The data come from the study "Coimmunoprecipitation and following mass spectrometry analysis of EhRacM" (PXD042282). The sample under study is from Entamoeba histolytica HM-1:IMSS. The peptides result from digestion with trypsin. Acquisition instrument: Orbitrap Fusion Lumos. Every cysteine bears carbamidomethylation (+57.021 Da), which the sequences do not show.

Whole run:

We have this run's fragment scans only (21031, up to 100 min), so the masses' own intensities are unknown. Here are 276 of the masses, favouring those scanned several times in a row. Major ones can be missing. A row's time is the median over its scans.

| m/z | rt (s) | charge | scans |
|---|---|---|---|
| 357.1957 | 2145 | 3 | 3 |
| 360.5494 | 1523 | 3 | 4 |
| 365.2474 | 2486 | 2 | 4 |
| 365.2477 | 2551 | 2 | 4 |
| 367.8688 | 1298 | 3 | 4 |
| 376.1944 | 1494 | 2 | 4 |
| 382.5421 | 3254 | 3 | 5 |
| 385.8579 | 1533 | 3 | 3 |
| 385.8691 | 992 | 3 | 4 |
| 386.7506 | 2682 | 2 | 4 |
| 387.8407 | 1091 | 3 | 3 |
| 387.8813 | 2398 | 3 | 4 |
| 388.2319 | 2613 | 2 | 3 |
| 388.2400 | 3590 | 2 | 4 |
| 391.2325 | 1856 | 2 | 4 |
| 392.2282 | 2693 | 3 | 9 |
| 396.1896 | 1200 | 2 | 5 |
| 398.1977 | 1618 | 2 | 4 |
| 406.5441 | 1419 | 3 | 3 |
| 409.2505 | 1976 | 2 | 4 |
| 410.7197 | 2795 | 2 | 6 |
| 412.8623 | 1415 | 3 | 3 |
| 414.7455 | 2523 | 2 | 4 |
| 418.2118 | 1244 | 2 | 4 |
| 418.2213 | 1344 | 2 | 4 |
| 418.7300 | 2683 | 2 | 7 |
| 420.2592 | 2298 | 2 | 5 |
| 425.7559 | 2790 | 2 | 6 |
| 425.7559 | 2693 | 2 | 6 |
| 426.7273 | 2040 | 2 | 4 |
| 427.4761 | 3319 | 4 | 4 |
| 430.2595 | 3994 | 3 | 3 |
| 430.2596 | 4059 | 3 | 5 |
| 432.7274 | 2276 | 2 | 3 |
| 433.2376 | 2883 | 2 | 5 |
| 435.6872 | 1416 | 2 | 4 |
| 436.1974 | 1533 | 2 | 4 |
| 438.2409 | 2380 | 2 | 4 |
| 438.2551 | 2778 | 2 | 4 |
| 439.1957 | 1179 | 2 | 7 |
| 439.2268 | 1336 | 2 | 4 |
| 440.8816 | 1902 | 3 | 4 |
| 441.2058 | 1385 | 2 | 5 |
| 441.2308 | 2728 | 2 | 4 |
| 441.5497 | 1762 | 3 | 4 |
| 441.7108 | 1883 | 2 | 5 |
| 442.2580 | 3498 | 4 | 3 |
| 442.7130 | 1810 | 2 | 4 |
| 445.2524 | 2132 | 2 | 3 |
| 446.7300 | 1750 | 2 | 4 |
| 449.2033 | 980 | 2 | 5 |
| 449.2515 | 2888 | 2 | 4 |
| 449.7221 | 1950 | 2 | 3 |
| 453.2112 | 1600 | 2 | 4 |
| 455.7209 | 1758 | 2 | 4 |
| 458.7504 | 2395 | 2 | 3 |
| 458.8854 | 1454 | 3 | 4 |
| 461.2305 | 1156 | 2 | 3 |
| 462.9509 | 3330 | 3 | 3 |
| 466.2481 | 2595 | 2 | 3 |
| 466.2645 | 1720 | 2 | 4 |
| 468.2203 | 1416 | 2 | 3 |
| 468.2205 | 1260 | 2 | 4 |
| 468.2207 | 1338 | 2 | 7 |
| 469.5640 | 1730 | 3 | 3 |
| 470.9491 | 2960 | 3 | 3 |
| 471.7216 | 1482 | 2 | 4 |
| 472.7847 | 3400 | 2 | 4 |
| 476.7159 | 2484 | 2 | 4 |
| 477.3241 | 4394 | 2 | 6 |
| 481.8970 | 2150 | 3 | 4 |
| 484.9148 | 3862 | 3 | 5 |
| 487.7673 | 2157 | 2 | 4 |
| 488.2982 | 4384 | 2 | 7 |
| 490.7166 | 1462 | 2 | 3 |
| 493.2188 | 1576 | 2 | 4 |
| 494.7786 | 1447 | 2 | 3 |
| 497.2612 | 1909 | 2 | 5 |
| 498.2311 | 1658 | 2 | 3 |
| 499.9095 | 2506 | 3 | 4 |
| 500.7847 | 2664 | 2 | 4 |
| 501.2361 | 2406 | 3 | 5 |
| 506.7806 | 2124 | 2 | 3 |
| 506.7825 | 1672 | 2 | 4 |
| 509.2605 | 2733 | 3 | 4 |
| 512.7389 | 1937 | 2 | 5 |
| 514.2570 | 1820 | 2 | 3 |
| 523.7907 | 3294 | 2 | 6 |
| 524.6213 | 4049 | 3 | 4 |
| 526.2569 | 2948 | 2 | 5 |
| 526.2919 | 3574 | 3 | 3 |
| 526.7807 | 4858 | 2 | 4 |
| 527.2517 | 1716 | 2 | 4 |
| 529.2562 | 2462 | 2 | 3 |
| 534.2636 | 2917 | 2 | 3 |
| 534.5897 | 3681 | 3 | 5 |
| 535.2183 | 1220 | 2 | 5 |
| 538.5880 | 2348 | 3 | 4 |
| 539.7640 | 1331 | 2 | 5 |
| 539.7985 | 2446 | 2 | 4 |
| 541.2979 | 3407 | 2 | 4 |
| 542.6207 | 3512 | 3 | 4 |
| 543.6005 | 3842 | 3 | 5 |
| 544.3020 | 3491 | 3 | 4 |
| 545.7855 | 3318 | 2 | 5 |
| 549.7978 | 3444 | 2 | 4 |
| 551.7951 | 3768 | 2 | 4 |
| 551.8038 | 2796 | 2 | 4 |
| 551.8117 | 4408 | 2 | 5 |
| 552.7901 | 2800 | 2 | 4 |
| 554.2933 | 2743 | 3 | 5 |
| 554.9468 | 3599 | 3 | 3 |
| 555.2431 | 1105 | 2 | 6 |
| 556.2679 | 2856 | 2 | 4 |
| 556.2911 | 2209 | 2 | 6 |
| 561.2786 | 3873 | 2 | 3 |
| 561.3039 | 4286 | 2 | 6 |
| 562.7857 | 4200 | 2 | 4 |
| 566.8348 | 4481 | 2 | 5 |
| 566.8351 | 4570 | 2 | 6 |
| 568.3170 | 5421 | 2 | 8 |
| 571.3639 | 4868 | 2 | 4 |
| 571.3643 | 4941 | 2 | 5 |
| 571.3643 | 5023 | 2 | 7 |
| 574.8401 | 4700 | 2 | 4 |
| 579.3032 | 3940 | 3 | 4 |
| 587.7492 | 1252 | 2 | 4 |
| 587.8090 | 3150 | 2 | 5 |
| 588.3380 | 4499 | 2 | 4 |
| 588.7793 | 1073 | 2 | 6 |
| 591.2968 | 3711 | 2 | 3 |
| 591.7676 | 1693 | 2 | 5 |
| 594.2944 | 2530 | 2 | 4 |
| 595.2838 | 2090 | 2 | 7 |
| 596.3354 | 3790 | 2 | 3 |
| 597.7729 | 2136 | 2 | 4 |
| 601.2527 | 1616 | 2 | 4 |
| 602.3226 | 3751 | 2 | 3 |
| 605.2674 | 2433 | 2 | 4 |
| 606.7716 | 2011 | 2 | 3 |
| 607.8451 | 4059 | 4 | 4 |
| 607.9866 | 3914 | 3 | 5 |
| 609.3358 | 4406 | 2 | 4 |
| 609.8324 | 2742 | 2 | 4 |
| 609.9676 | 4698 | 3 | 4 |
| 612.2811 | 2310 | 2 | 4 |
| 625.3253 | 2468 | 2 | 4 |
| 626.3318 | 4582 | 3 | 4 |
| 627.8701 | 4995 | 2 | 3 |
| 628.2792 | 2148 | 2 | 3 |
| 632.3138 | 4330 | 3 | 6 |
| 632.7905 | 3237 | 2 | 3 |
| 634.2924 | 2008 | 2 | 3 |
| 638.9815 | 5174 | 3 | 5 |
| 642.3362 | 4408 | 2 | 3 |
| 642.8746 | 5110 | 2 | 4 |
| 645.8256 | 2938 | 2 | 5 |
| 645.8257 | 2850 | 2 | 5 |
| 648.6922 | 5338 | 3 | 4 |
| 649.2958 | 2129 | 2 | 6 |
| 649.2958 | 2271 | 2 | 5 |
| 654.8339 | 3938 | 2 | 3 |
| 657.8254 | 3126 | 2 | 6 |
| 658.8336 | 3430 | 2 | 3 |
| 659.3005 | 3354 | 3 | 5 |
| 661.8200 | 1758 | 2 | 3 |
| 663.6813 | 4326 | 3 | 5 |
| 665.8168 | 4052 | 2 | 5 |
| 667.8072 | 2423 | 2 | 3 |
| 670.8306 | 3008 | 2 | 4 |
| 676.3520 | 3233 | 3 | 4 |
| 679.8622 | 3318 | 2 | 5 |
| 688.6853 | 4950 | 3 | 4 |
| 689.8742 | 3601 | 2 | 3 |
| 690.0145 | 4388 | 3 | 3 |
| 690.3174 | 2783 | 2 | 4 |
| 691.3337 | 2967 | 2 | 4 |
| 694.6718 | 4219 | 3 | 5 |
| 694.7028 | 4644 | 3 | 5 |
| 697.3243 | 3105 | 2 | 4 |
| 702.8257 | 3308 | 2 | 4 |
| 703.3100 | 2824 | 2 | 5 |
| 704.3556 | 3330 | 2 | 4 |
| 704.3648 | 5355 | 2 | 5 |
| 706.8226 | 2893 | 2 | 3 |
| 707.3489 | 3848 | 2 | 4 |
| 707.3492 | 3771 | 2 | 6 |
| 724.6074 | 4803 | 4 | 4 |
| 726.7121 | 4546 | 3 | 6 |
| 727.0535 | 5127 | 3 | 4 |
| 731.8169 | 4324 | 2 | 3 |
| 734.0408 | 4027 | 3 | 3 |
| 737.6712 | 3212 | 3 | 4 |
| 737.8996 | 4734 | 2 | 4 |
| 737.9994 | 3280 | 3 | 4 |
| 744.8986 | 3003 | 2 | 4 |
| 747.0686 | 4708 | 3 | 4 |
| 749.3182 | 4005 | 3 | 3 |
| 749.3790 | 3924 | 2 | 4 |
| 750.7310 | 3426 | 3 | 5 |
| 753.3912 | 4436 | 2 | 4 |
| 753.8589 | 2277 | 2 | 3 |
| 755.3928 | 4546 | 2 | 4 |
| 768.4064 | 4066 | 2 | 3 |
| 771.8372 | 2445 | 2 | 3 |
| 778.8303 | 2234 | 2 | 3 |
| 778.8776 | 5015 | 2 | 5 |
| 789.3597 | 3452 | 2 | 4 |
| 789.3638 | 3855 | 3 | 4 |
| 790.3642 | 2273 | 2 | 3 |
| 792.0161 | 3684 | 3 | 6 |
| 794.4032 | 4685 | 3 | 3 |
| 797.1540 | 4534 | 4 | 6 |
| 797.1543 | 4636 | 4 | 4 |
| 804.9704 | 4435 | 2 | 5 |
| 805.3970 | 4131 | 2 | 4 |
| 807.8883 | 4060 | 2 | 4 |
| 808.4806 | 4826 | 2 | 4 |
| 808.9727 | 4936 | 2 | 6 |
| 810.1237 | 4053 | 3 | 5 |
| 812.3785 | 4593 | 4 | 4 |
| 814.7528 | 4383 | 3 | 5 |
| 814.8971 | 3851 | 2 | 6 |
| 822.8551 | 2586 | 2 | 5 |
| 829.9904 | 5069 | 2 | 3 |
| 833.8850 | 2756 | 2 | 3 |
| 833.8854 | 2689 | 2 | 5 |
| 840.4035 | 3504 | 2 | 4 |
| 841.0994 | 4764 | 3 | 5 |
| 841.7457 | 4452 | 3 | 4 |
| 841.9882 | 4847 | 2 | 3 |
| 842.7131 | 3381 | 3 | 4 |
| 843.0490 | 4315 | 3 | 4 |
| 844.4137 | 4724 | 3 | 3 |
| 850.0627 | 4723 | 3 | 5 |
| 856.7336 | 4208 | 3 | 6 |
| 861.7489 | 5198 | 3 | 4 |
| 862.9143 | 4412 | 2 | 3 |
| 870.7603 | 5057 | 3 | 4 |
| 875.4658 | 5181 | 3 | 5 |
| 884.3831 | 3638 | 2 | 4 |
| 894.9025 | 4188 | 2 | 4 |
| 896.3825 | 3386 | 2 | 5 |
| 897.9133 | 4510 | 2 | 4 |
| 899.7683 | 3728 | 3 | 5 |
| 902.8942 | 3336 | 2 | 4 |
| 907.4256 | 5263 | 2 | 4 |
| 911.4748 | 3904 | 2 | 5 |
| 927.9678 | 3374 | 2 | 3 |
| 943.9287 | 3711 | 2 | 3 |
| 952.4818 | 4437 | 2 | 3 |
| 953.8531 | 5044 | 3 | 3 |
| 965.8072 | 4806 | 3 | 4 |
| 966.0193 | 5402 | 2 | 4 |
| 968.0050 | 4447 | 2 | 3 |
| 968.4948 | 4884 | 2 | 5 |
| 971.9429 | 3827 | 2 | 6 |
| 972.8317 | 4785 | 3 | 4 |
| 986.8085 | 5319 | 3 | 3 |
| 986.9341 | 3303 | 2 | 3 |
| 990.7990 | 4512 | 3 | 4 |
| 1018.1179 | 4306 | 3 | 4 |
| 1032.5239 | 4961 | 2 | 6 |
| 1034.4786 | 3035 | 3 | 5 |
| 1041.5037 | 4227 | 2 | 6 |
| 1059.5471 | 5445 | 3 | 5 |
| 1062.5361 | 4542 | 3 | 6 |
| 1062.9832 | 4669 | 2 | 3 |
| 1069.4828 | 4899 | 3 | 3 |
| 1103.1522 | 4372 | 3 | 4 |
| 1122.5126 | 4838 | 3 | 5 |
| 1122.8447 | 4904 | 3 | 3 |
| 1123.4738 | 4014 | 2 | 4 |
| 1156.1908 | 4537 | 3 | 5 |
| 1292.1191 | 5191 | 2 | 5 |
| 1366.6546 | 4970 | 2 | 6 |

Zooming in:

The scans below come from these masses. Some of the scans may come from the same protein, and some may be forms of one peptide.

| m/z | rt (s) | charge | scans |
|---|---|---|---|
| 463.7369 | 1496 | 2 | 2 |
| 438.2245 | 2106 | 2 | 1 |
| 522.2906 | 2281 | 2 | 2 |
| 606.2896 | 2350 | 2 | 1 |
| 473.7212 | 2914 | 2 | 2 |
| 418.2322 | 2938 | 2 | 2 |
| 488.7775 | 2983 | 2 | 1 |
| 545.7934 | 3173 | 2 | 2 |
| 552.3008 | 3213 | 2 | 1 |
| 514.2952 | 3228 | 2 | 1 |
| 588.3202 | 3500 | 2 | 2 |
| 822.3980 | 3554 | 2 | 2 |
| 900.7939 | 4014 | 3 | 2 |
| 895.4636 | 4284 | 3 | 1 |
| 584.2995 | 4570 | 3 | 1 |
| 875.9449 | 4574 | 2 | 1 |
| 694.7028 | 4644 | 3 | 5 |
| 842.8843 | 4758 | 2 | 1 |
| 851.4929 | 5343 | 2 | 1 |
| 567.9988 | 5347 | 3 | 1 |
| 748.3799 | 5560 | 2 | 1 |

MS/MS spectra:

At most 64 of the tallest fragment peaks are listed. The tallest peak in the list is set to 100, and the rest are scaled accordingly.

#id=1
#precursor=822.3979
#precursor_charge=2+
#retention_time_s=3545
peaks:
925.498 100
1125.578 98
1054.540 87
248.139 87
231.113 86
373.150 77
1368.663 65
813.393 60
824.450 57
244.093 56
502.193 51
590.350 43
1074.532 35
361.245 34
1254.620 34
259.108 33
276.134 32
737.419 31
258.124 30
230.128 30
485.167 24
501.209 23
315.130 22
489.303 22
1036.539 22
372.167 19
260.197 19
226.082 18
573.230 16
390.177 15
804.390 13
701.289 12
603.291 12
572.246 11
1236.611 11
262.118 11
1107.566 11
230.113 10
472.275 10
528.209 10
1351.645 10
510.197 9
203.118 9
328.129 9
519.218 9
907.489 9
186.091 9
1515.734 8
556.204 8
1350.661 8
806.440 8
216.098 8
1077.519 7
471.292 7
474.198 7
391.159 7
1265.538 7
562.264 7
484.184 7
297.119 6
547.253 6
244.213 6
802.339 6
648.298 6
Peptide: QFNEAETSFTQTLK
Confidence: very high, 99%
Fragment annotation: {"y2": 260.197, "y3": 361.245, "y4": 489.303, "y5": 590.350, "y6": 737.419, "y7": 824.450, "y8": 925.498, "y9": 1054.540, "y10": 1125.578, "y11": 1254.620, "y12": 1368.663, "y13": 1515.734, "b2": 276.134, "b3": 390.177, "b4": 519.218, "y4-H2O": 471.292, "y4-NH3": 472.275, "y7-H2O": 806.440, "y8-H2O": 907.489, "y9-H2O": 1036.539, "y10-H2O": 1107.566, "y11-H2O": 1236.611, "y12-H2O": 1350.661, "y12-NH3": 1351.645, "b2-H2O": 258.124, "b2-NH3": 259.108, "b3-H2O": 372.167, "b3-NH3": 373.150, "b4-H2O": 501.209, "b4-NH3": 502.193, "b5-H2O": 572.246, "b5-NH3": 573.230, "b6-H2O": 701.289, "b7-H2O": 802.339, "b11-H2O": 1265.538, "a2": 248.139, "parent-H2O++": 813.393, "int. NE-CO": 216.098, "int. NE-H2O": 226.082, "int. TQ": 230.113, "int. NE": 244.093, "int. FN": 262.118, "int. NEA-H2O": 297.119, "int. NEA": 315.130, "int. FNE": 391.159}

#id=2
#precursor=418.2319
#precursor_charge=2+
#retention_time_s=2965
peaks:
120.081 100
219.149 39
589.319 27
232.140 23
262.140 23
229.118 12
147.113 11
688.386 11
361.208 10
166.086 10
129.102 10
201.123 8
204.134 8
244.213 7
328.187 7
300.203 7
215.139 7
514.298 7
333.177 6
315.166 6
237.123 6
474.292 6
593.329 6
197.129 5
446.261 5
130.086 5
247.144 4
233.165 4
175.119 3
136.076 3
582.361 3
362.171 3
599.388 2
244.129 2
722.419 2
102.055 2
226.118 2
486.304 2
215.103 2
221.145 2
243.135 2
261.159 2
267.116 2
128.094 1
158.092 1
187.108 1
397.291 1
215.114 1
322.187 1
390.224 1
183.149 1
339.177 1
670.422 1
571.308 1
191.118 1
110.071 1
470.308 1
Peptide: FVDLVDK
Confidence: very high, 99%
Fragment annotation: {"y1": 147.113, "y2": 262.140, "y3": 361.208, "y4": 474.292, "y5": 589.319, "y6": 688.386, "b2": 247.144, "b3": 362.171, "y1-H2O": 129.102, "y1-NH3": 130.086, "y2-H2O": 244.129, "y5-H2O": 571.308, "a2": 219.149, "int. VD-CO": 187.108, "int. DL-CO": 201.123, "int. VD": 215.103, "int. DL": 229.118, "int. VDL": 328.187, "immonium F": 120.081}

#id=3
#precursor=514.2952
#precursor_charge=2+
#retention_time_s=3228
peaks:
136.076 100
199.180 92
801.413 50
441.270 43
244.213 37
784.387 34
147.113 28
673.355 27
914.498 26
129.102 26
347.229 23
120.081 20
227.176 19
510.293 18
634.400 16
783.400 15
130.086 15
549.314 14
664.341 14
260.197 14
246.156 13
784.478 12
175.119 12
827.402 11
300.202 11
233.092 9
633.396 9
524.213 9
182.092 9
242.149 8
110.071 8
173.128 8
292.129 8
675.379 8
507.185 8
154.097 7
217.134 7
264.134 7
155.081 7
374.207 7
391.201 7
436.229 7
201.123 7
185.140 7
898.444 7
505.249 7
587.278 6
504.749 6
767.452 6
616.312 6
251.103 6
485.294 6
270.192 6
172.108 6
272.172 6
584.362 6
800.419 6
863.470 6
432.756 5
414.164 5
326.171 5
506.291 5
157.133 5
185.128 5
Peptide: IIQYYSLK
Confidence: very high, 99%
Fragment annotation: {"y1": 147.113, "y2": 260.197, "y3": 347.229, "y4": 510.293, "y5": 673.355, "y6": 801.413, "y7": 914.498, "b2": 227.176, "y1-H2O": 129.102, "y1-NH3": 130.086, "y6-H2O": 783.400, "y6-NH3": 784.387, "b7-H2O": 863.470, "a2": 199.180, "int. SL-CO": 173.128, "int. SL": 201.123, "int. YS-H2O": 233.092, "int. IQ": 242.149, "int. YS": 251.103, "int. QY-CO": 264.134, "int. QY": 292.129, "int. YYS": 414.164, "immonium Y": 136.076}

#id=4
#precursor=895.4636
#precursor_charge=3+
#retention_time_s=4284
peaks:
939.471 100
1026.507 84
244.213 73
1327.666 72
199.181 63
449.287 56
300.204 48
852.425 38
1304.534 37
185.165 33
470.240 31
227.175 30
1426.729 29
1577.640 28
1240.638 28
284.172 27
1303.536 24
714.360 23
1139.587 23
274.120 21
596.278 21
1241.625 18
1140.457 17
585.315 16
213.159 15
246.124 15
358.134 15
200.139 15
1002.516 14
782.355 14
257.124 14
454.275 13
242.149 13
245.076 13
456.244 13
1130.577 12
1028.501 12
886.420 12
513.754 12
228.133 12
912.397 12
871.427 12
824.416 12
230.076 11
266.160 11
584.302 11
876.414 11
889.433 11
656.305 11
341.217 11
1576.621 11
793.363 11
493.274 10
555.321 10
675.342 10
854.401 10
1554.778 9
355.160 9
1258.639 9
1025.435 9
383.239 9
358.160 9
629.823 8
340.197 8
Peptide: LLNDQFGTLQQVSTLSPQEMAVHK
Confidence: very high, 99%
Fragment annotation: {"y2": 284.172, "y3": 383.239, "y4": 454.275, "y5": 585.315, "y6": 714.360, "y8": 939.471, "y8++": 470.240, "y9": 1026.507, "y9++": 513.754, "y10": 1139.587, "y11": 1240.638, "y12": 1327.666, "y13": 1426.729, "y14": 1554.778, "b2": 227.175, "b3": 341.217, "b4": 456.244, "b5": 584.302, "b8": 889.433, "b9": 1002.516, "b10": 1130.577, "b11": 1258.639, "y2-H2O": 266.160, "y7-H2O": 824.416, "b8-H2O": 871.427, "b11-NH3": 1241.625, "a2": 199.181, "int. LN-CO": 200.139, "int. LN": 228.133, "int. ND": 230.076, "int. LQ": 242.149, "int. QQ": 257.124, "int. PQE": 355.160, "int. NDQ": 358.134, "int. PQEMAV": 656.305}

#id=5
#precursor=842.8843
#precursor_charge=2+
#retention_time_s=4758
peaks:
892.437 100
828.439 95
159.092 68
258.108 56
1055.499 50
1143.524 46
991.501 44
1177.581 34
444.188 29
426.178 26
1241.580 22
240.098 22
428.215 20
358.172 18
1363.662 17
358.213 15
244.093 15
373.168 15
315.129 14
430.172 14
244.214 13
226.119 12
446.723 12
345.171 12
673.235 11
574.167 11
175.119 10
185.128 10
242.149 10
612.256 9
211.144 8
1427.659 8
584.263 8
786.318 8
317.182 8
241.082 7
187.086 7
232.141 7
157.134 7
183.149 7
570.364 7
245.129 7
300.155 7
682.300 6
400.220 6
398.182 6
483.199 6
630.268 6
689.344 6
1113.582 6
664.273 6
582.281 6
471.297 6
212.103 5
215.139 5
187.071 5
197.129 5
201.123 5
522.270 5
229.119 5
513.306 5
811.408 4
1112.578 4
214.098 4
Peptide: EQWWYPLCM(+15.99)SLR
Confidence: very high, 99%
Fragment annotation: {"y1": 175.119, "y4": 522.270, "y5": 682.300, "y7": 892.437, "y7++": 446.723, "y8": 1055.499, "y9": 1241.580, "y10": 1427.659, "b2": 258.108, "b3": 444.188, "b4": 630.268, "y3-NH3": 358.213, "y7-CH4SO": 828.439, "y8-CH4SO": 991.501, "y9-CH4SO": 1177.581, "y10-CH4SO": 1363.662, "b2-H2O": 240.098, "b2-NH3": 241.082, "b3-H2O": 426.178, "b4-H2O": 612.256, "int. PL-CO": 183.149, "int. SL": 201.123, "int. PL": 211.144, "int. WW-CO": 345.171, "int. WW": 373.168, "immonium W": 159.092}

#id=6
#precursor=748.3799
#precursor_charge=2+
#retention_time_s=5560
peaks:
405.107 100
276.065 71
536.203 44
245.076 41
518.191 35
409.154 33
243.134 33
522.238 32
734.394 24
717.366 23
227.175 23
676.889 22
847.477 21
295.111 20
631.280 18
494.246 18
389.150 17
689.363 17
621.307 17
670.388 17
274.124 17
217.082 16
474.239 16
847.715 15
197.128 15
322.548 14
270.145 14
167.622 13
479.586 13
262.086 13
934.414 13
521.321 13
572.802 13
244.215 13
Peptide: FM(+15.99)NLVLLICDEL
Confidence: very high, 99%
Fragment annotation: {"y4": 536.203, "b2": 295.111, "b3": 409.154, "b4": 522.238, "b5": 621.307, "b6": 734.394, "b7": 847.477, "y2-H2O": 243.134, "y4-H2O": 518.191, "y5-H2O": 631.280, "b6-NH3": 717.366, "a4": 494.246, "int. ICD": 389.150, "int. CDE": 405.107, "int. M(+15.99)NLV": 474.239}

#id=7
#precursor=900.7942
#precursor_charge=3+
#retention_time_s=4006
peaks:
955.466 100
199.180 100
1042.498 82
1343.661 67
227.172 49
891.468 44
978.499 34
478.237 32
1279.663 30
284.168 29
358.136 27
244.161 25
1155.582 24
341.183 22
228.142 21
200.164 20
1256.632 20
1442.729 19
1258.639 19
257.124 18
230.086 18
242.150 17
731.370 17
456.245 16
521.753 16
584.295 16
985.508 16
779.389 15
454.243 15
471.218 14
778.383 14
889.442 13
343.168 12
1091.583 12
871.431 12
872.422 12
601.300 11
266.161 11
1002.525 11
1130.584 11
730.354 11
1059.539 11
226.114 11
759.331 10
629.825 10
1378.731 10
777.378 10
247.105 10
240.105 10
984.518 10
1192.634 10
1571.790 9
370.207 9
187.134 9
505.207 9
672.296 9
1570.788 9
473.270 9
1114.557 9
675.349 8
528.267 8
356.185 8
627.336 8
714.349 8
Relative to scan 4, this peptide measures about 15.99 Da heavier. Recurring here: that scan's b4, b8, b9, b10, b11 and y2. Shifted by that mass, divided by the ion's charge: scan 4's y6 to 730.354, y8 to 955.466, y8++ to 478.237, y9 to 1042.498, y9++ to 521.753.
Peptide: LLNDQFGTLQQVSTLSPQEM(+15.99)AVHK
Confidence: very high, 99%
Fragment annotation: {"y2": 284.168, "y6": 730.354, "y8": 955.466, "y8++": 478.237, "y9": 1042.498, "y9++": 521.753, "y10": 1155.582, "y11": 1256.632, "y12": 1343.661, "y13": 1442.729, "y14": 1570.788, "y18++": 985.508, "b4": 456.245, "b6": 731.370, "b8": 889.442, "b9": 1002.525, "b10": 1130.584, "b11": 1258.639, "y2-H2O": 266.161, "y8-CH4SO": 891.468, "y9-CH4SO": 978.499, "y10-CH4SO": 1091.583, "y11-CH4SO": 1192.634, "y12-CH4SO": 1279.663, "y13-CH4SO": 1378.731, "y14-NH3++": 777.378, "y20-NH3++": 1114.557, "b6-NH3": 714.349, "b8-H2O": 871.431, "b8-NH3": 872.422, "b9-H2O": 984.518, "a2": 199.180, "int. LQ": 242.150, "int. QQ": 257.124, "int. NDQ": 358.136, "int. LQQ": 370.207, "int. LNDQ": 471.218, "int. NDQF": 505.207, "y14 iso1": 1571.790}

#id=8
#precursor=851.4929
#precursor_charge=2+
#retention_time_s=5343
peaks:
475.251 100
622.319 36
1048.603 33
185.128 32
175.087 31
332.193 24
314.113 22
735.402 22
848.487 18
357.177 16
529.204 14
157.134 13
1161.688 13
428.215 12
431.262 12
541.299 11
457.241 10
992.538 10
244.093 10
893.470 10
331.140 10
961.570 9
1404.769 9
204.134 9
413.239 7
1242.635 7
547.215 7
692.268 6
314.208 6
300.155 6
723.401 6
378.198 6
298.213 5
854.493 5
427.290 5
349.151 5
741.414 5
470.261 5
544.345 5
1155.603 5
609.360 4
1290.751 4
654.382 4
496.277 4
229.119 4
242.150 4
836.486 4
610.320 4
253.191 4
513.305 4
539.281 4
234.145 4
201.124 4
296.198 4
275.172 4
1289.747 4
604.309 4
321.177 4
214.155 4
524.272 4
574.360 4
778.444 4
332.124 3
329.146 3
Peptide: IALDQLSLILFPGSSK
Confidence: very high, 99%
Fragment annotation: {"y2": 234.145, "y3": 321.177, "y4": 378.198, "y5": 475.251, "y6": 622.319, "y7": 735.402, "y8": 848.487, "y9": 961.570, "y10": 1048.603, "y11": 1161.688, "y12": 1289.747, "y13": 1404.769, "b2": 185.128, "b3": 298.213, "b4": 413.239, "b5": 541.299, "b6": 654.382, "b7": 741.414, "b8": 854.493, "y5-H2O": 457.241, "y6-H2O": 604.309, "b5-NH3": 524.272, "b7-H2O": 723.401, "b8-H2O": 836.486, "a2": 157.134, "a5": 513.305, "int. LS": 201.124, "int. QL-CO": 214.155, "int. LD": 229.119, "int. QL": 242.150, "int. DQ": 244.093, "int. LSL-H2O": 296.198, "int. ALD": 300.155, "int. LSL": 314.208, "int. PGSS": 329.146, "int. LDQ": 357.177, "int. LSLI": 427.290, "int. ALDQ": 428.215, "int. LDQL": 470.261, "y12 iso1": 1290.751}

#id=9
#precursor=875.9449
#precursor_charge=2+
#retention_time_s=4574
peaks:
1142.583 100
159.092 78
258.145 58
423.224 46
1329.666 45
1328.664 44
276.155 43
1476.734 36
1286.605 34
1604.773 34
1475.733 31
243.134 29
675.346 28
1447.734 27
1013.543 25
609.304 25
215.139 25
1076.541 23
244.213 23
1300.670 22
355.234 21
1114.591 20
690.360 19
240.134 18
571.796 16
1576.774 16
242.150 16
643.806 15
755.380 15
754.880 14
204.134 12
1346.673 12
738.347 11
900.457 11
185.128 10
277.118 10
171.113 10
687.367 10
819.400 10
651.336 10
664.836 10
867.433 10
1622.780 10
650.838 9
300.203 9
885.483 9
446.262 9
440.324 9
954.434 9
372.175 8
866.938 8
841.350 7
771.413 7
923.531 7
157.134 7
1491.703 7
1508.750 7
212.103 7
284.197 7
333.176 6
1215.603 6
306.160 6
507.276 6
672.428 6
Peptide: IEEFRPLQEWFEK
Confidence: very high, 99%
Fragment annotation: {"y2": 276.155, "y3": 423.224, "y4": 609.304, "y5": 738.347, "y8": 1076.541, "y10++": 690.360, "y11": 1508.750, "y11++": 754.880, "y12++": 819.400, "b2": 243.134, "b3": 372.175, "b5": 675.346, "b7": 885.483, "b8": 1013.543, "b8++": 507.276, "b9": 1142.583, "b9++": 571.796, "b10": 1328.664, "b10++": 664.836, "b11": 1475.733, "b12": 1604.773, "y2-H2O": 258.145, "a2": 215.139, "a9": 1114.591, "a10": 1300.670, "a11": 1447.734, "a12": 1576.774, "parent-H2O++": 866.938, "parent-NH3++": 867.433, "int. LQ": 242.150, "int. EF": 277.118, "immonium W": 159.092, "y11++ iso1": 755.380, "b10 iso1": 1329.666, "b11 iso1": 1476.734}

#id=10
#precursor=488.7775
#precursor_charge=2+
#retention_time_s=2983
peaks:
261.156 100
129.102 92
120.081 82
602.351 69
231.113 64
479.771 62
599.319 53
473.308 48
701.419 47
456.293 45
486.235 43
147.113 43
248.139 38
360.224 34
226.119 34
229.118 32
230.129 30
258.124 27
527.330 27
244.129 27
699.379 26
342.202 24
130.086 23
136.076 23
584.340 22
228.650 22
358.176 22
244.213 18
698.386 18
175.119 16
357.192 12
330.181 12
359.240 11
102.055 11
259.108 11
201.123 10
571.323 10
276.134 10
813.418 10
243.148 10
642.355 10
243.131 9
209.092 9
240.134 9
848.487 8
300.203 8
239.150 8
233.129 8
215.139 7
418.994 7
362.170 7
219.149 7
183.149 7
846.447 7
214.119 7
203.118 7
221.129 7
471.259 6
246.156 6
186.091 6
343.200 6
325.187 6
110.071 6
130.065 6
Peptide: QFVELVNK
Confidence: very high, 99%
Fragment annotation: {"y1": 147.113, "y2": 261.156, "y3": 360.224, "y4": 473.308, "y5": 602.351, "y6": 701.419, "y7": 848.487, "b2": 276.134, "y1-H2O": 129.102, "y1-NH3": 130.086, "y2-H2O": 243.148, "y2-NH3": 244.129, "y3-NH3": 343.200, "y5-H2O": 584.340, "b2-H2O": 258.124, "b2-NH3": 259.108, "b3-H2O": 357.192, "b3-NH3": 358.176, "b4-H2O": 486.235, "b5-H2O": 599.319, "b6-H2O": 698.386, "b7-NH3": 813.418, "a2": 248.139, "parent-H2O++": 479.771, "int. VE-CO": 201.123, "int. VN": 214.119, "int. VE": 229.118, "int. VEL": 342.202, "immonium E": 102.055, "immonium F": 120.081}
Likely co-fragmented peptide: QKPYTFGDAPLAR, charge 3, m/z 488.59; its peaks: y1 175.119, y2 246.156, y3 359.240, y4 456.293, y5 527.330, y6 642.355, y7 699.379, y8 846.447

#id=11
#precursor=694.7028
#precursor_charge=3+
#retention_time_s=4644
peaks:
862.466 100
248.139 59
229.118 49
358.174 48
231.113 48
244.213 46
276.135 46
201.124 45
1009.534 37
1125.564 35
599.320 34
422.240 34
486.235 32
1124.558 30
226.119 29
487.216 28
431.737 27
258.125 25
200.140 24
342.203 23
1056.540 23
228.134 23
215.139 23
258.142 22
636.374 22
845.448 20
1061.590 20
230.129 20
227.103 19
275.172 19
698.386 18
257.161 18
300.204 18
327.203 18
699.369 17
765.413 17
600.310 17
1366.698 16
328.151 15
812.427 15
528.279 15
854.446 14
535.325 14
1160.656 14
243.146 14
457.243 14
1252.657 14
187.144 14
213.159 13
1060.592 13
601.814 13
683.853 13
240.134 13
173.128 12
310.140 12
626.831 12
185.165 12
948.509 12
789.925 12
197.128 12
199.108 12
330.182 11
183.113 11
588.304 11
Against scan 10, the neutral mass is about 1105.55 Da heavier. Shared peaks include scan 10's b2. Moved by the same mass: that scan's y1 to 1252.657 (y10 here), y2 to 1366.698 (y11 here).
Peptide: QFVELVNKDFPETLFQK
Confidence: very high, 99%
Fragment annotation: {"y2": 275.172, "y3": 422.240, "y4": 535.325, "y5": 636.374, "y6": 765.413, "y7": 862.466, "y7++": 431.737, "y8": 1009.534, "y9": 1124.558, "y10": 1252.657, "y10++": 626.831, "y11": 1366.698, "y11++": 683.853, "y13++": 789.925, "y14++": 854.446, "b2": 276.135, "y2-H2O": 257.161, "y2-NH3": 258.142, "b2-H2O": 258.125, "b3-NH3": 358.174, "b4-H2O": 486.235, "b4-NH3": 487.216, "b5-H2O": 599.320, "b6-H2O": 698.386, "b6-NH3": 699.369, "b7-H2O": 812.427, "b9-NH3": 1056.540, "b9-H2O++": 528.279, "b10-H2O++": 601.814, "a2": 248.139, "int. LV-CO": 185.165, "int. TL-CO": 187.144, "int. TL-H2O": 197.128, "int. PE-CO": 199.108, "int. VE-CO": 201.124, "int. LV": 213.159, "int. TL": 215.139, "int. PE": 227.103, "int. VE": 229.118, "int. NK": 243.146, "int. PET-H2O": 310.140, "int. LVN": 327.203, "int. PET": 328.151, "int. VEL": 342.203, "int. VNKD": 457.243, "int. PETLF": 588.304, "y9 iso1": 1125.564}

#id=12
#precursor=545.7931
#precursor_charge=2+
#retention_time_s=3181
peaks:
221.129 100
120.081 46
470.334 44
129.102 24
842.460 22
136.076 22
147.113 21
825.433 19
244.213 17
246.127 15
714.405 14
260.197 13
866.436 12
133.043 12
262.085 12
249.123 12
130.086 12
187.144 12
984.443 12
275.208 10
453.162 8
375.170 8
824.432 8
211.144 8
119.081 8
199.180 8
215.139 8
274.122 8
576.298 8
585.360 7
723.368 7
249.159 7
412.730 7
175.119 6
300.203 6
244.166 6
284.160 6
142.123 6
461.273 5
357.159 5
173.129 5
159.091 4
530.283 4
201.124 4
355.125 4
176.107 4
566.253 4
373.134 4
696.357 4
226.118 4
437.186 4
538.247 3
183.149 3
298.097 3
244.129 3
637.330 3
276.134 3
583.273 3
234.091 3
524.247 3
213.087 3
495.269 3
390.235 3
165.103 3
Peptide: TFQEDPLIK
Confidence: very high, 99%
Fragment annotation: {"y1": 147.113, "y2": 260.197, "y4": 470.334, "y5": 585.360, "y6": 714.405, "y7": 842.460, "y8++": 495.269, "b2": 249.123, "y1-H2O": 129.102, "y1-NH3": 130.086, "y7-NH3": 825.433, "y7-H2O++": 412.730, "a2": 221.129, "int. PL-CO": 183.149, "int. PL": 211.144, "int. DP": 213.087, "int. FQ": 276.134, "int. QED-H2O": 355.125, "int. QED": 373.134, "immonium F": 120.081}
Likely co-fragmented peptide: ITCLYCTFDADKK, charge 3, m/z 545.59; its peaks: b2 215.139, y2 275.208, b3 375.170, y3 390.235, y4 461.273, y5 576.298, y6 723.368, y8 984.443

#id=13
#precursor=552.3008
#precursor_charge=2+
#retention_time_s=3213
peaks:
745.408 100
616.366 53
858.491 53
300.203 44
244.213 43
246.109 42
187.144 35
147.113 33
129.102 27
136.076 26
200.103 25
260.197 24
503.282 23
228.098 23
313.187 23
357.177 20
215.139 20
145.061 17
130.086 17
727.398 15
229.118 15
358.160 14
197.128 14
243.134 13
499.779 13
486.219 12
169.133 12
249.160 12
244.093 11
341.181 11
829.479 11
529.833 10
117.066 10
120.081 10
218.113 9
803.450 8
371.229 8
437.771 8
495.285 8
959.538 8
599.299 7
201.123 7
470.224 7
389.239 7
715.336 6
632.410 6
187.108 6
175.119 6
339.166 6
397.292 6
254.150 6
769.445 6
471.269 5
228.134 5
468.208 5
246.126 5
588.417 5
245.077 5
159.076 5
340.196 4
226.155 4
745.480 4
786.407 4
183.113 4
Peptide: SGTLELNELK
Confidence: very high, 99%
Fragment annotation: {"y1": 147.113, "y2": 260.197, "y3": 389.239, "y4": 503.282, "y5": 616.366, "y6": 745.408, "y7": 858.491, "y8": 959.538, "b2": 145.061, "b3": 246.109, "y1-H2O": 129.102, "y1-NH3": 130.086, "y3-H2O": 371.229, "y6-H2O": 727.398, "y8-H2O++": 471.269, "y9-H2O++": 499.779, "b3-H2O": 228.098, "b4-H2O": 341.181, "b5-H2O": 470.224, "a2": 117.066, "a3": 218.113, "int. GT": 159.076, "int. TL-CO": 187.144, "int. TL-H2O": 197.128, "int. TL": 215.139, "int. LN": 228.134, "int. LE": 243.134, "int. NE": 244.093, "int. ELN-H2O": 339.166, "int. ELN": 357.177, "int. ELNE": 486.219}

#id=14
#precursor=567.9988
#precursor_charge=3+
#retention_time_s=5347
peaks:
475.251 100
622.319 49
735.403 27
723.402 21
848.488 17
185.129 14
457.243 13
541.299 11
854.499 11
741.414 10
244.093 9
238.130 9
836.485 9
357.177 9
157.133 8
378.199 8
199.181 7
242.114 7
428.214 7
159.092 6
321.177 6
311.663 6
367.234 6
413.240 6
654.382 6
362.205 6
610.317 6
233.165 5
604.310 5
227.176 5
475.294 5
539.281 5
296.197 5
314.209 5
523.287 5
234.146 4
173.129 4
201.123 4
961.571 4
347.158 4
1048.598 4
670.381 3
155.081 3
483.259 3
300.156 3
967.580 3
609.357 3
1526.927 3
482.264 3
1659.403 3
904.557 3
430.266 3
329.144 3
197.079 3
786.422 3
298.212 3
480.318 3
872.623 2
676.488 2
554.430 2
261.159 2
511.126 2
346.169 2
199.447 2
The same neutral mass as scan 8, in a different charge state and at about the same time. The peaks in common include that scan's y3, y4, y5, y6, y7, y8, y9 and y10.
Peptide: IALDQLSLILFPGSSK
Confidence: very high, 99%
Fragment annotation: {"y2": 234.146, "y3": 321.177, "y4": 378.199, "y5": 475.251, "y5++": 238.130, "y6": 622.319, "y6++": 311.663, "y7": 735.403, "y8": 848.488, "y9": 961.571, "y10": 1048.598, "b2": 185.129, "b3": 298.212, "b4": 413.240, "b5": 541.299, "b6": 654.382, "b7": 741.414, "b8": 854.499, "b9": 967.580, "y5-H2O": 457.243, "y6-H2O": 604.310, "b5-H2O": 523.287, "b7-H2O": 723.402, "b8-H2O": 836.485, "a2": 157.133, "int. PG": 155.081, "int. LS-CO": 173.129, "int. LI-CO": 199.181, "int. LS": 201.123, "int. LI": 227.176, "int. LF-CO": 233.165, "int. PGS": 242.114, "int. DQ": 244.093, "int. LF": 261.159, "int. LSL-H2O": 296.197, "int. ALD": 300.156, "int. LSL": 314.209, "int. PGSS": 329.144, "int. LDQ": 357.177, "int. ALDQ": 428.214}

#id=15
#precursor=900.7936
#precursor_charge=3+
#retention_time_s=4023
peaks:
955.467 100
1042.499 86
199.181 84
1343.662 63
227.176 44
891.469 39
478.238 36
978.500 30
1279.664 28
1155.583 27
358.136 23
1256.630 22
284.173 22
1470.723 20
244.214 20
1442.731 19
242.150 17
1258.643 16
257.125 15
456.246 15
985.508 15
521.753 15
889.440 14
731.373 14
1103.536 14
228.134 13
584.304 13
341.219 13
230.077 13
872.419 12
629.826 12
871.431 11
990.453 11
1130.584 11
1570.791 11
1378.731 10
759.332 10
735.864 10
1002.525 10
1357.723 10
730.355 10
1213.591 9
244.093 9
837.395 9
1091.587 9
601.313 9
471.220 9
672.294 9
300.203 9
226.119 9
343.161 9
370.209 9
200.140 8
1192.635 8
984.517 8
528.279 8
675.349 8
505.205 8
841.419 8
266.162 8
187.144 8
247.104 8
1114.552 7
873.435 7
The same precursor as scan 7 and at about the same time. The peaks in common include that scan's y9, y9++, y10, y11, y12, y13, y14 and y18++.
Peptide: LLNDQFGTLQQVSTLSPQEM(+15.99)AVHK
Confidence: very high, 99%
Fragment annotation: {"y2": 284.173, "y5": 601.313, "y6": 730.355, "y8": 955.467, "y8++": 478.238, "y9": 1042.499, "y9++": 521.753, "y10": 1155.583, "y11": 1256.630, "y12": 1343.662, "y13": 1442.731, "y14": 1570.791, "y18++": 985.508, "b2": 227.176, "b3": 341.219, "b4": 456.246, "b5": 584.304, "b6": 731.373, "b8": 889.440, "b9": 1002.525, "b10": 1130.584, "b11": 1258.643, "b12": 1357.723, "y2-H2O": 266.162, "y8-CH4SO": 891.469, "y9-CH4SO": 978.500, "y10-CH4SO": 1091.587, "y11-CH4SO": 1192.635, "y12-CH4SO": 1279.664, "y13-CH4SO": 1378.731, "y15-NH3++": 841.419, "y20-NH3++": 1114.552, "b8-H2O": 871.431, "b8-NH3": 872.419, "b9-H2O": 984.517, "a2": 199.181, "int. LN-CO": 200.140, "int. PQ": 226.119, "int. LN": 228.134, "int. ND": 230.077, "int. LQ": 242.150, "int. DQ": 244.093, "int. QQ": 257.125, "int. LND": 343.161, "int. NDQ": 358.136, "int. LQQ": 370.209, "int. LNDQ": 471.220, "int. NDQF": 505.205}

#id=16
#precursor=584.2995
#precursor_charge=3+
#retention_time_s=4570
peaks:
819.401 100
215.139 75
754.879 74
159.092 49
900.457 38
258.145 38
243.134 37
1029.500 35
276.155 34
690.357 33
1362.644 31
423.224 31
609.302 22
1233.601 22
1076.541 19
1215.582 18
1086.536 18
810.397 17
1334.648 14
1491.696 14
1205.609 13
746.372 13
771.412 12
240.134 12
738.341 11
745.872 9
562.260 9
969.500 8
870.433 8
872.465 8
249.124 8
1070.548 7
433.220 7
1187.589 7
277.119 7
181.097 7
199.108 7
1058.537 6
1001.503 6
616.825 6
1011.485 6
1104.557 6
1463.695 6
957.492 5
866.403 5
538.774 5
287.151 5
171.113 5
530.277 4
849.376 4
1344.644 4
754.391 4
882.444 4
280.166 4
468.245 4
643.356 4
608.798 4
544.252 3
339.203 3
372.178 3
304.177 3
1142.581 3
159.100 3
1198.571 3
Same neutral mass as scan 9, in a different charge state and at about the same time. Shared peaks include that scan's y2, y3, y4, y5, y8, y10++, y11++ and y12++.
Peptide: IEEFRPLQEWFEK
Confidence: very high, 99%
Fragment annotation: {"y2": 276.155, "y3": 423.224, "y4": 609.302, "y5": 738.341, "y6": 866.403, "y8": 1076.541, "y8++": 538.774, "y9++": 616.825, "y10++": 690.357, "y11++": 754.879, "y12++": 819.401, "b2": 243.134, "b3": 372.178, "b9": 1142.581, "y2-H2O": 258.145, "y6-NH3": 849.376, "y8-H2O": 1058.537, "y11-H2O++": 745.872, "y11-NH3++": 746.372, "y12-H2O++": 810.397, "b6-H2O": 754.391, "a2": 215.139, "int. EF-CO": 249.124, "int. EF": 277.119, "int. FR": 304.177, "int. PLQ": 339.203, "int. EFR": 433.220, "int. PLQE": 468.245, "int. EEFR": 562.260, "immonium W": 159.092}

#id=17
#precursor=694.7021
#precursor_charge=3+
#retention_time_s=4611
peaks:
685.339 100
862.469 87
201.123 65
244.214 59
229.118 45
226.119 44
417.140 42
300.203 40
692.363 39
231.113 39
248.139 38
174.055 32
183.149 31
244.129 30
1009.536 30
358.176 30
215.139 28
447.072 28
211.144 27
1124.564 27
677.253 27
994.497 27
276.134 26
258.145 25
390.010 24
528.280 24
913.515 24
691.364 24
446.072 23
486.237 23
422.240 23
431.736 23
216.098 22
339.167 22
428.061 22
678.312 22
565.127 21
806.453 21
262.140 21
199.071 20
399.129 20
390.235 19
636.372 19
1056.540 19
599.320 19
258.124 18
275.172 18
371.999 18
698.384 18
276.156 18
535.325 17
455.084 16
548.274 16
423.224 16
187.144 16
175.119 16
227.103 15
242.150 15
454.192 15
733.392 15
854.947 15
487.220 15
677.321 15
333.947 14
The same precursor as scan 11. The peaks in common include that scan's y2, y3, y4, y5, y7, y7++, y8 and y9.
Peptide: QFVELVNKDFPETLFQK
Confidence: very high, 99%
Fragment annotation: {"y2": 275.172, "y3": 422.240, "y4": 535.325, "y5": 636.372, "y7": 862.469, "y7++": 431.736, "y8": 1009.536, "y9": 1124.564, "y12++": 733.392, "b2": 276.134, "y2-NH3": 258.145, "y7-NH3++": 423.224, "b2-H2O": 258.124, "b3-NH3": 358.176, "b4-H2O": 486.237, "b4-NH3": 487.220, "b5-H2O": 599.320, "b6-H2O": 698.384, "b9-NH3": 1056.540, "b9-H2O++": 528.280, "a2": 248.139}

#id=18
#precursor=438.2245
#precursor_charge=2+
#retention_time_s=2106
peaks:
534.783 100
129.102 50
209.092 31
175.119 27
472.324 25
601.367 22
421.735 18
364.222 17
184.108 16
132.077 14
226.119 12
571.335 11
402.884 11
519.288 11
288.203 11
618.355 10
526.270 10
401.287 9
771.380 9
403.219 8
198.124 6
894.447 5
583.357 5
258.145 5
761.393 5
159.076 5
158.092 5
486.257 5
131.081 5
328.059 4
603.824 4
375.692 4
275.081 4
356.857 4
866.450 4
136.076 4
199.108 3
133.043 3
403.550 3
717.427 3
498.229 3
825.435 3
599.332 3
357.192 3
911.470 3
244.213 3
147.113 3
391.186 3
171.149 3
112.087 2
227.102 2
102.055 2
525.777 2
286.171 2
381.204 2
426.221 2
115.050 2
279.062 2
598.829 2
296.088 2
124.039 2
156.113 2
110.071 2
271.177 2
Peptide: NCEALIR
Confidence: very high, 99%
Fragment annotation: {"y1": 175.119, "y2": 288.203, "y3": 401.287, "y4": 472.324, "y5": 601.367, "y6": 761.393, "y6++": 381.204, "b2": 275.081, "y1-NH3": 158.092, "y2-NH3": 271.177, "y5-H2O": 583.357, "immonium E": 102.055, "immonium R-NH3": 112.087, "immonium C(cam)": 133.043}

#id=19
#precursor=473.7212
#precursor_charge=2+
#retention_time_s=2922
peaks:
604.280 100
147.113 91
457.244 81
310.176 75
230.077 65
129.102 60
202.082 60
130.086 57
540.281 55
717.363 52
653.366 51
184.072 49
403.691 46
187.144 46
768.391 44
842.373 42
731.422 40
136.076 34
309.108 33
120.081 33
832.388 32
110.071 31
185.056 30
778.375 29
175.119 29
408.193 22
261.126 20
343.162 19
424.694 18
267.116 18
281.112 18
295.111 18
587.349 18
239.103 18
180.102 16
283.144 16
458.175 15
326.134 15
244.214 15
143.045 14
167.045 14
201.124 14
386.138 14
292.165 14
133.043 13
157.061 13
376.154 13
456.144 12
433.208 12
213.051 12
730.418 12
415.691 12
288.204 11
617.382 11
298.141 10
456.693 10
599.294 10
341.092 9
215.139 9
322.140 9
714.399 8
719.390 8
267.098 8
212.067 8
Peptide: NDLM(+15.99)FYK
Confidence: very high, 99%
Fragment annotation: {"y1": 147.113, "y2": 310.176, "y3": 457.244, "y4": 604.280, "y5": 717.363, "y6": 832.388, "b2": 230.077, "b3": 343.162, "y1-H2O": 129.102, "y1-NH3": 130.086, "y2-H2O": 292.165, "y4-CH4SO": 540.281, "y5-CH4SO": 653.366, "y6-CH4SO": 768.391, "b2-H2O": 212.067, "b2-NH3": 213.051, "b3-NH3": 326.134, "a2": 202.082, "int. LM(+15.99)": 261.126, "int. M(+15.99)F-CO": 267.116, "int. M(+15.99)F": 295.111, "int. DLM(+15.99)": 376.154, "int. LM(+15.99)F": 408.193, "int. M(+15.99)FY": 458.175, "immonium F": 120.081, "immonium Y": 136.076}

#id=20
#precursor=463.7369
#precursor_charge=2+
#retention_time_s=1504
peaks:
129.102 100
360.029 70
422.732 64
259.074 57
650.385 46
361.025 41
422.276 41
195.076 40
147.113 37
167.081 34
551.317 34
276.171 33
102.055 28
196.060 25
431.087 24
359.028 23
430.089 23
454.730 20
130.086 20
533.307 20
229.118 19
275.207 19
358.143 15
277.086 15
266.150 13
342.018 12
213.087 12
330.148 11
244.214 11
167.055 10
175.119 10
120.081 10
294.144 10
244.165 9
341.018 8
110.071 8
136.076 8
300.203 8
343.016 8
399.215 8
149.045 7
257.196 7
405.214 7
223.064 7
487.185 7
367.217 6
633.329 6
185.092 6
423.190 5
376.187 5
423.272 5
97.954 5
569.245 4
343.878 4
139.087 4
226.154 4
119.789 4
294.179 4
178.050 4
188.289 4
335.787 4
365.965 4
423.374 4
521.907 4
Peptide: EM(+15.99)VEFKK
Confidence: very high, 99%
Fragment annotation: {"y1": 147.113, "y2": 275.207, "y3": 422.276, "y4": 551.317, "y5": 650.385, "y6++": 399.215, "b2": 277.086, "y1-H2O": 129.102, "y1-NH3": 130.086, "y2-H2O": 257.196, "y4-H2O": 533.307, "y6-CH4SO++": 367.217, "b2-CH4SO": 213.087, "b2-H2O": 259.074, "b3-H2O": 358.143, "b4-H2O": 487.185, "a1": 102.055, "parent-H2O++": 454.730, "int. VEF": 376.187, "int. EFK": 405.214, "immonium F": 120.081}

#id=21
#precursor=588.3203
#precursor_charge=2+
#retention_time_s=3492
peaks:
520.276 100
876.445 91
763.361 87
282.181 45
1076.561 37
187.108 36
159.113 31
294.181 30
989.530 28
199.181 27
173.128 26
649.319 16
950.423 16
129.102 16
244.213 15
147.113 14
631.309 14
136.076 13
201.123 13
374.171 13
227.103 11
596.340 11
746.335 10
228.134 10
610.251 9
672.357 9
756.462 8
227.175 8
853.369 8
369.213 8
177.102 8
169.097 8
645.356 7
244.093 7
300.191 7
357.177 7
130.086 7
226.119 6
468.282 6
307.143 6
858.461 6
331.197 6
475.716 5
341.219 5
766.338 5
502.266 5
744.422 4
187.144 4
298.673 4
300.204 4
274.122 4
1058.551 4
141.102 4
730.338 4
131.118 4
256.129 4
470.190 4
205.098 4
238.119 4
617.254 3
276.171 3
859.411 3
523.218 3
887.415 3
Peptide: VSIINEPEFK
Confidence: very high, 99%
Fragment annotation: {"y1": 147.113, "y2": 294.181, "y4": 520.276, "y5": 649.319, "y6": 763.361, "y7": 876.445, "y8": 989.530, "y9": 1076.561, "b2": 187.108, "b3": 300.191, "y1-H2O": 129.102, "y1-NH3": 130.086, "y2-H2O": 276.171, "y4-H2O": 502.266, "y5-H2O": 631.309, "y6-NH3": 746.335, "y7-NH3": 859.411, "y9-H2O": 1058.551, "b2-H2O": 169.097, "b3-H2O": 282.181, "a2": 159.113, "int. SI-CO": 173.128, "int. II-CO": 199.181, "int. SI": 201.123, "int. EP": 227.103, "int. II": 227.175, "int. IN": 228.134, "int. NE": 244.093, "int. IIN": 341.219, "int. INE": 357.177, "int. PEF": 374.171, "int. NEPE": 470.190}

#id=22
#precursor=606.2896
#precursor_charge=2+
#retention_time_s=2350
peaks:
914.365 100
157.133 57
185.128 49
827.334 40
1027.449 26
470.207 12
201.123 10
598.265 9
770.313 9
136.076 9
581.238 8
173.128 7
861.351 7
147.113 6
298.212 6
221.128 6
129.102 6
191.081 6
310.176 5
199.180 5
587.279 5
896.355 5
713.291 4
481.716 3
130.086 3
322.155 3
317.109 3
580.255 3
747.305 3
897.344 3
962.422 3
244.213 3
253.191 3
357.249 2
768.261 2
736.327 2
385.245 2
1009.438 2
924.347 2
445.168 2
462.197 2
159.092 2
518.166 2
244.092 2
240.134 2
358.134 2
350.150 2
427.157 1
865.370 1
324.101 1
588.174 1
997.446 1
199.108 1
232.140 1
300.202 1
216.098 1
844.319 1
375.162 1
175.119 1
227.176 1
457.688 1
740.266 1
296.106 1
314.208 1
Peptide: ALISGGDQCYK
Confidence: very high, 99%
Fragment annotation: {"y1": 147.113, "y2": 310.176, "y3": 470.207, "y4": 598.265, "y5": 713.291, "y6": 770.313, "y7": 827.334, "y8": 914.365, "y8++": 457.688, "y9": 1027.449, "b2": 185.128, "b3": 298.212, "b4": 385.245, "y1-H2O": 129.102, "y1-NH3": 130.086, "y4-H2O": 580.255, "y4-NH3": 581.238, "y8-H2O": 896.355, "y8-NH3": 897.344, "y9-H2O": 1009.438, "a2": 157.133, "a4": 357.249, "int. IS-CO": 173.128, "int. LI-CO": 199.180, "int. IS": 201.123, "int. DQ-CO": 216.098, "int. LI": 227.176, "int. DQ": 244.092, "int. CY-CO": 296.106, "int. LIS": 314.208, "int. SGGD": 317.109, "int. CY": 324.101, "int. GGDQ": 358.134, "immonium Y": 136.076}

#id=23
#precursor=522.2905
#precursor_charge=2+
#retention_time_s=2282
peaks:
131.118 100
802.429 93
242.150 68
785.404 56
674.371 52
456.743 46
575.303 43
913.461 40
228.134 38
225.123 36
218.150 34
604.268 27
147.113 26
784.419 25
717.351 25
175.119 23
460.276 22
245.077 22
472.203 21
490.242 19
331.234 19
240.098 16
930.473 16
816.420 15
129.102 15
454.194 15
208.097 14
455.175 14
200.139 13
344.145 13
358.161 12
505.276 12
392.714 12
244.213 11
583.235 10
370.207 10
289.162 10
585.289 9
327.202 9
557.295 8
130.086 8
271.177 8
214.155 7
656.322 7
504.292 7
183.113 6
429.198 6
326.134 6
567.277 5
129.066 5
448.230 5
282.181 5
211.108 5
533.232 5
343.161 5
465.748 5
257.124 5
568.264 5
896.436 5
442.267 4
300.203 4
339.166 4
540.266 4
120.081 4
Peptide: LQQVDEIAK
Confidence: very high, 99%
Fragment annotation: {"y1": 147.113, "y2": 218.150, "y3": 331.234, "y4": 460.276, "y5": 575.303, "y6": 674.371, "y7": 802.429, "y8++": 465.748, "b2": 242.150, "b3": 370.207, "y1-H2O": 129.102, "y1-NH3": 130.086, "y2-H2O": 200.139, "y4-H2O": 442.267, "y5-H2O": 557.295, "y7-H2O": 784.419, "y7-NH3": 785.404, "y7-H2O++": 392.714, "y8-NH3": 913.461, "y8-H2O++": 456.743, "b2-NH3": 225.123, "b5-NH3": 567.277, "a2": 214.155, "int. QV": 228.134, "int. DE": 245.077, "int. QQ": 257.124, "int. VDE-H2O": 326.134, "int. QVD": 343.161, "int. VDE": 344.145, "int. DEI": 358.161, "int. DEIA": 429.198, "int. QVDE": 472.203}

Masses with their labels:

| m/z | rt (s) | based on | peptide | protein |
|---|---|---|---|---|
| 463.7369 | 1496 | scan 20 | EM(+15.99)VEFKK | Glycosyltransferase, putative (C4M353) |
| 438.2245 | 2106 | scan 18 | NCEALIR | Grainin, putative (C4M6J3) |
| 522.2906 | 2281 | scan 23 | LQQVDEIAK | Glycosyltransferase, putative (C4M353) |
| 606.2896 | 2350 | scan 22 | ALISGGDQCYK | Glycosyltransferase, putative (C4M353) |
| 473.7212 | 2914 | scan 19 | NDLM(+15.99)FYK | Glycosyltransferase, putative (C4M353) |
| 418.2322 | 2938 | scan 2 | FVDLVDK | Grainin, putative (C4M6J3) |
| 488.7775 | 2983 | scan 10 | QFVELVNK | Glycosyltransferase, putative (C4M353) |
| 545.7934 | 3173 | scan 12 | TFQEDPLIK | Grainin, putative (C4M6J3) |
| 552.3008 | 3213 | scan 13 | SGTLELNELK | Grainin, putative (C4M6J3) |
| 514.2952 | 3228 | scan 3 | IIQYYSLK | Glycosyltransferase, putative (C4M353) |
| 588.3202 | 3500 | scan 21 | VSIINEPEFK | Glycosyltransferase, putative (C4M353) |
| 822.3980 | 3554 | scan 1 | QFNEAETSFTQTLK | Glycosyltransferase, putative (C4M353) |
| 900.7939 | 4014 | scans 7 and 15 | LLNDQFGTLQQVSTLSPQEM(+15.99)AVHK | Glycosyltransferase, putative (C4M353) |
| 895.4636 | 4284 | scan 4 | LLNDQFGTLQQVSTLSPQEMAVHK | Glycosyltransferase, putative (C4M353) |
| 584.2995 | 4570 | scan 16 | IEEFRPLQEWFEK | Grainin, putative (C4M6J3) |
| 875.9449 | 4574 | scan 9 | IEEFRPLQEWFEK | Grainin, putative (C4M6J3) |
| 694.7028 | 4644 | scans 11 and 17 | QFVELVNKDFPETLFQK | Glycosyltransferase, putative (C4M353) |
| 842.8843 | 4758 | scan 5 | EQWWYPLCM(+15.99)SLR | Grainin, putative (C4M6J3) |
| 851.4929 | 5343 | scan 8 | IALDQLSLILFPGSSK | Glycosyltransferase, putative (C4M353) |
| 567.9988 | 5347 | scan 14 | IALDQLSLILFPGSSK | Glycosyltransferase, putative (C4M353) |
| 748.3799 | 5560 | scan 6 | FM(+15.99)NLVLLICDEL | Grainin, putative (C4M6J3) |

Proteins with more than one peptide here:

- Scans 1, 3, 4, 7, 8, 10, 11, 14, 15, 17, 19, 20, 21, 22 and 23: 11 peptides of Glycosyltransferase, putative (EHI_085980, C4M353). These scans cover residues 13-55, 68-77, 101-137 and 143-175 of its 1375 residues.
- Scans 2, 5, 6, 9, 12, 13, 16 and 18: 7 peptides of Grainin, putative (EHI_060380, C4M6J3). These scans cover residues 21-54, 60-69, 110-116, 149-155 and 204-215 of its 215 residues.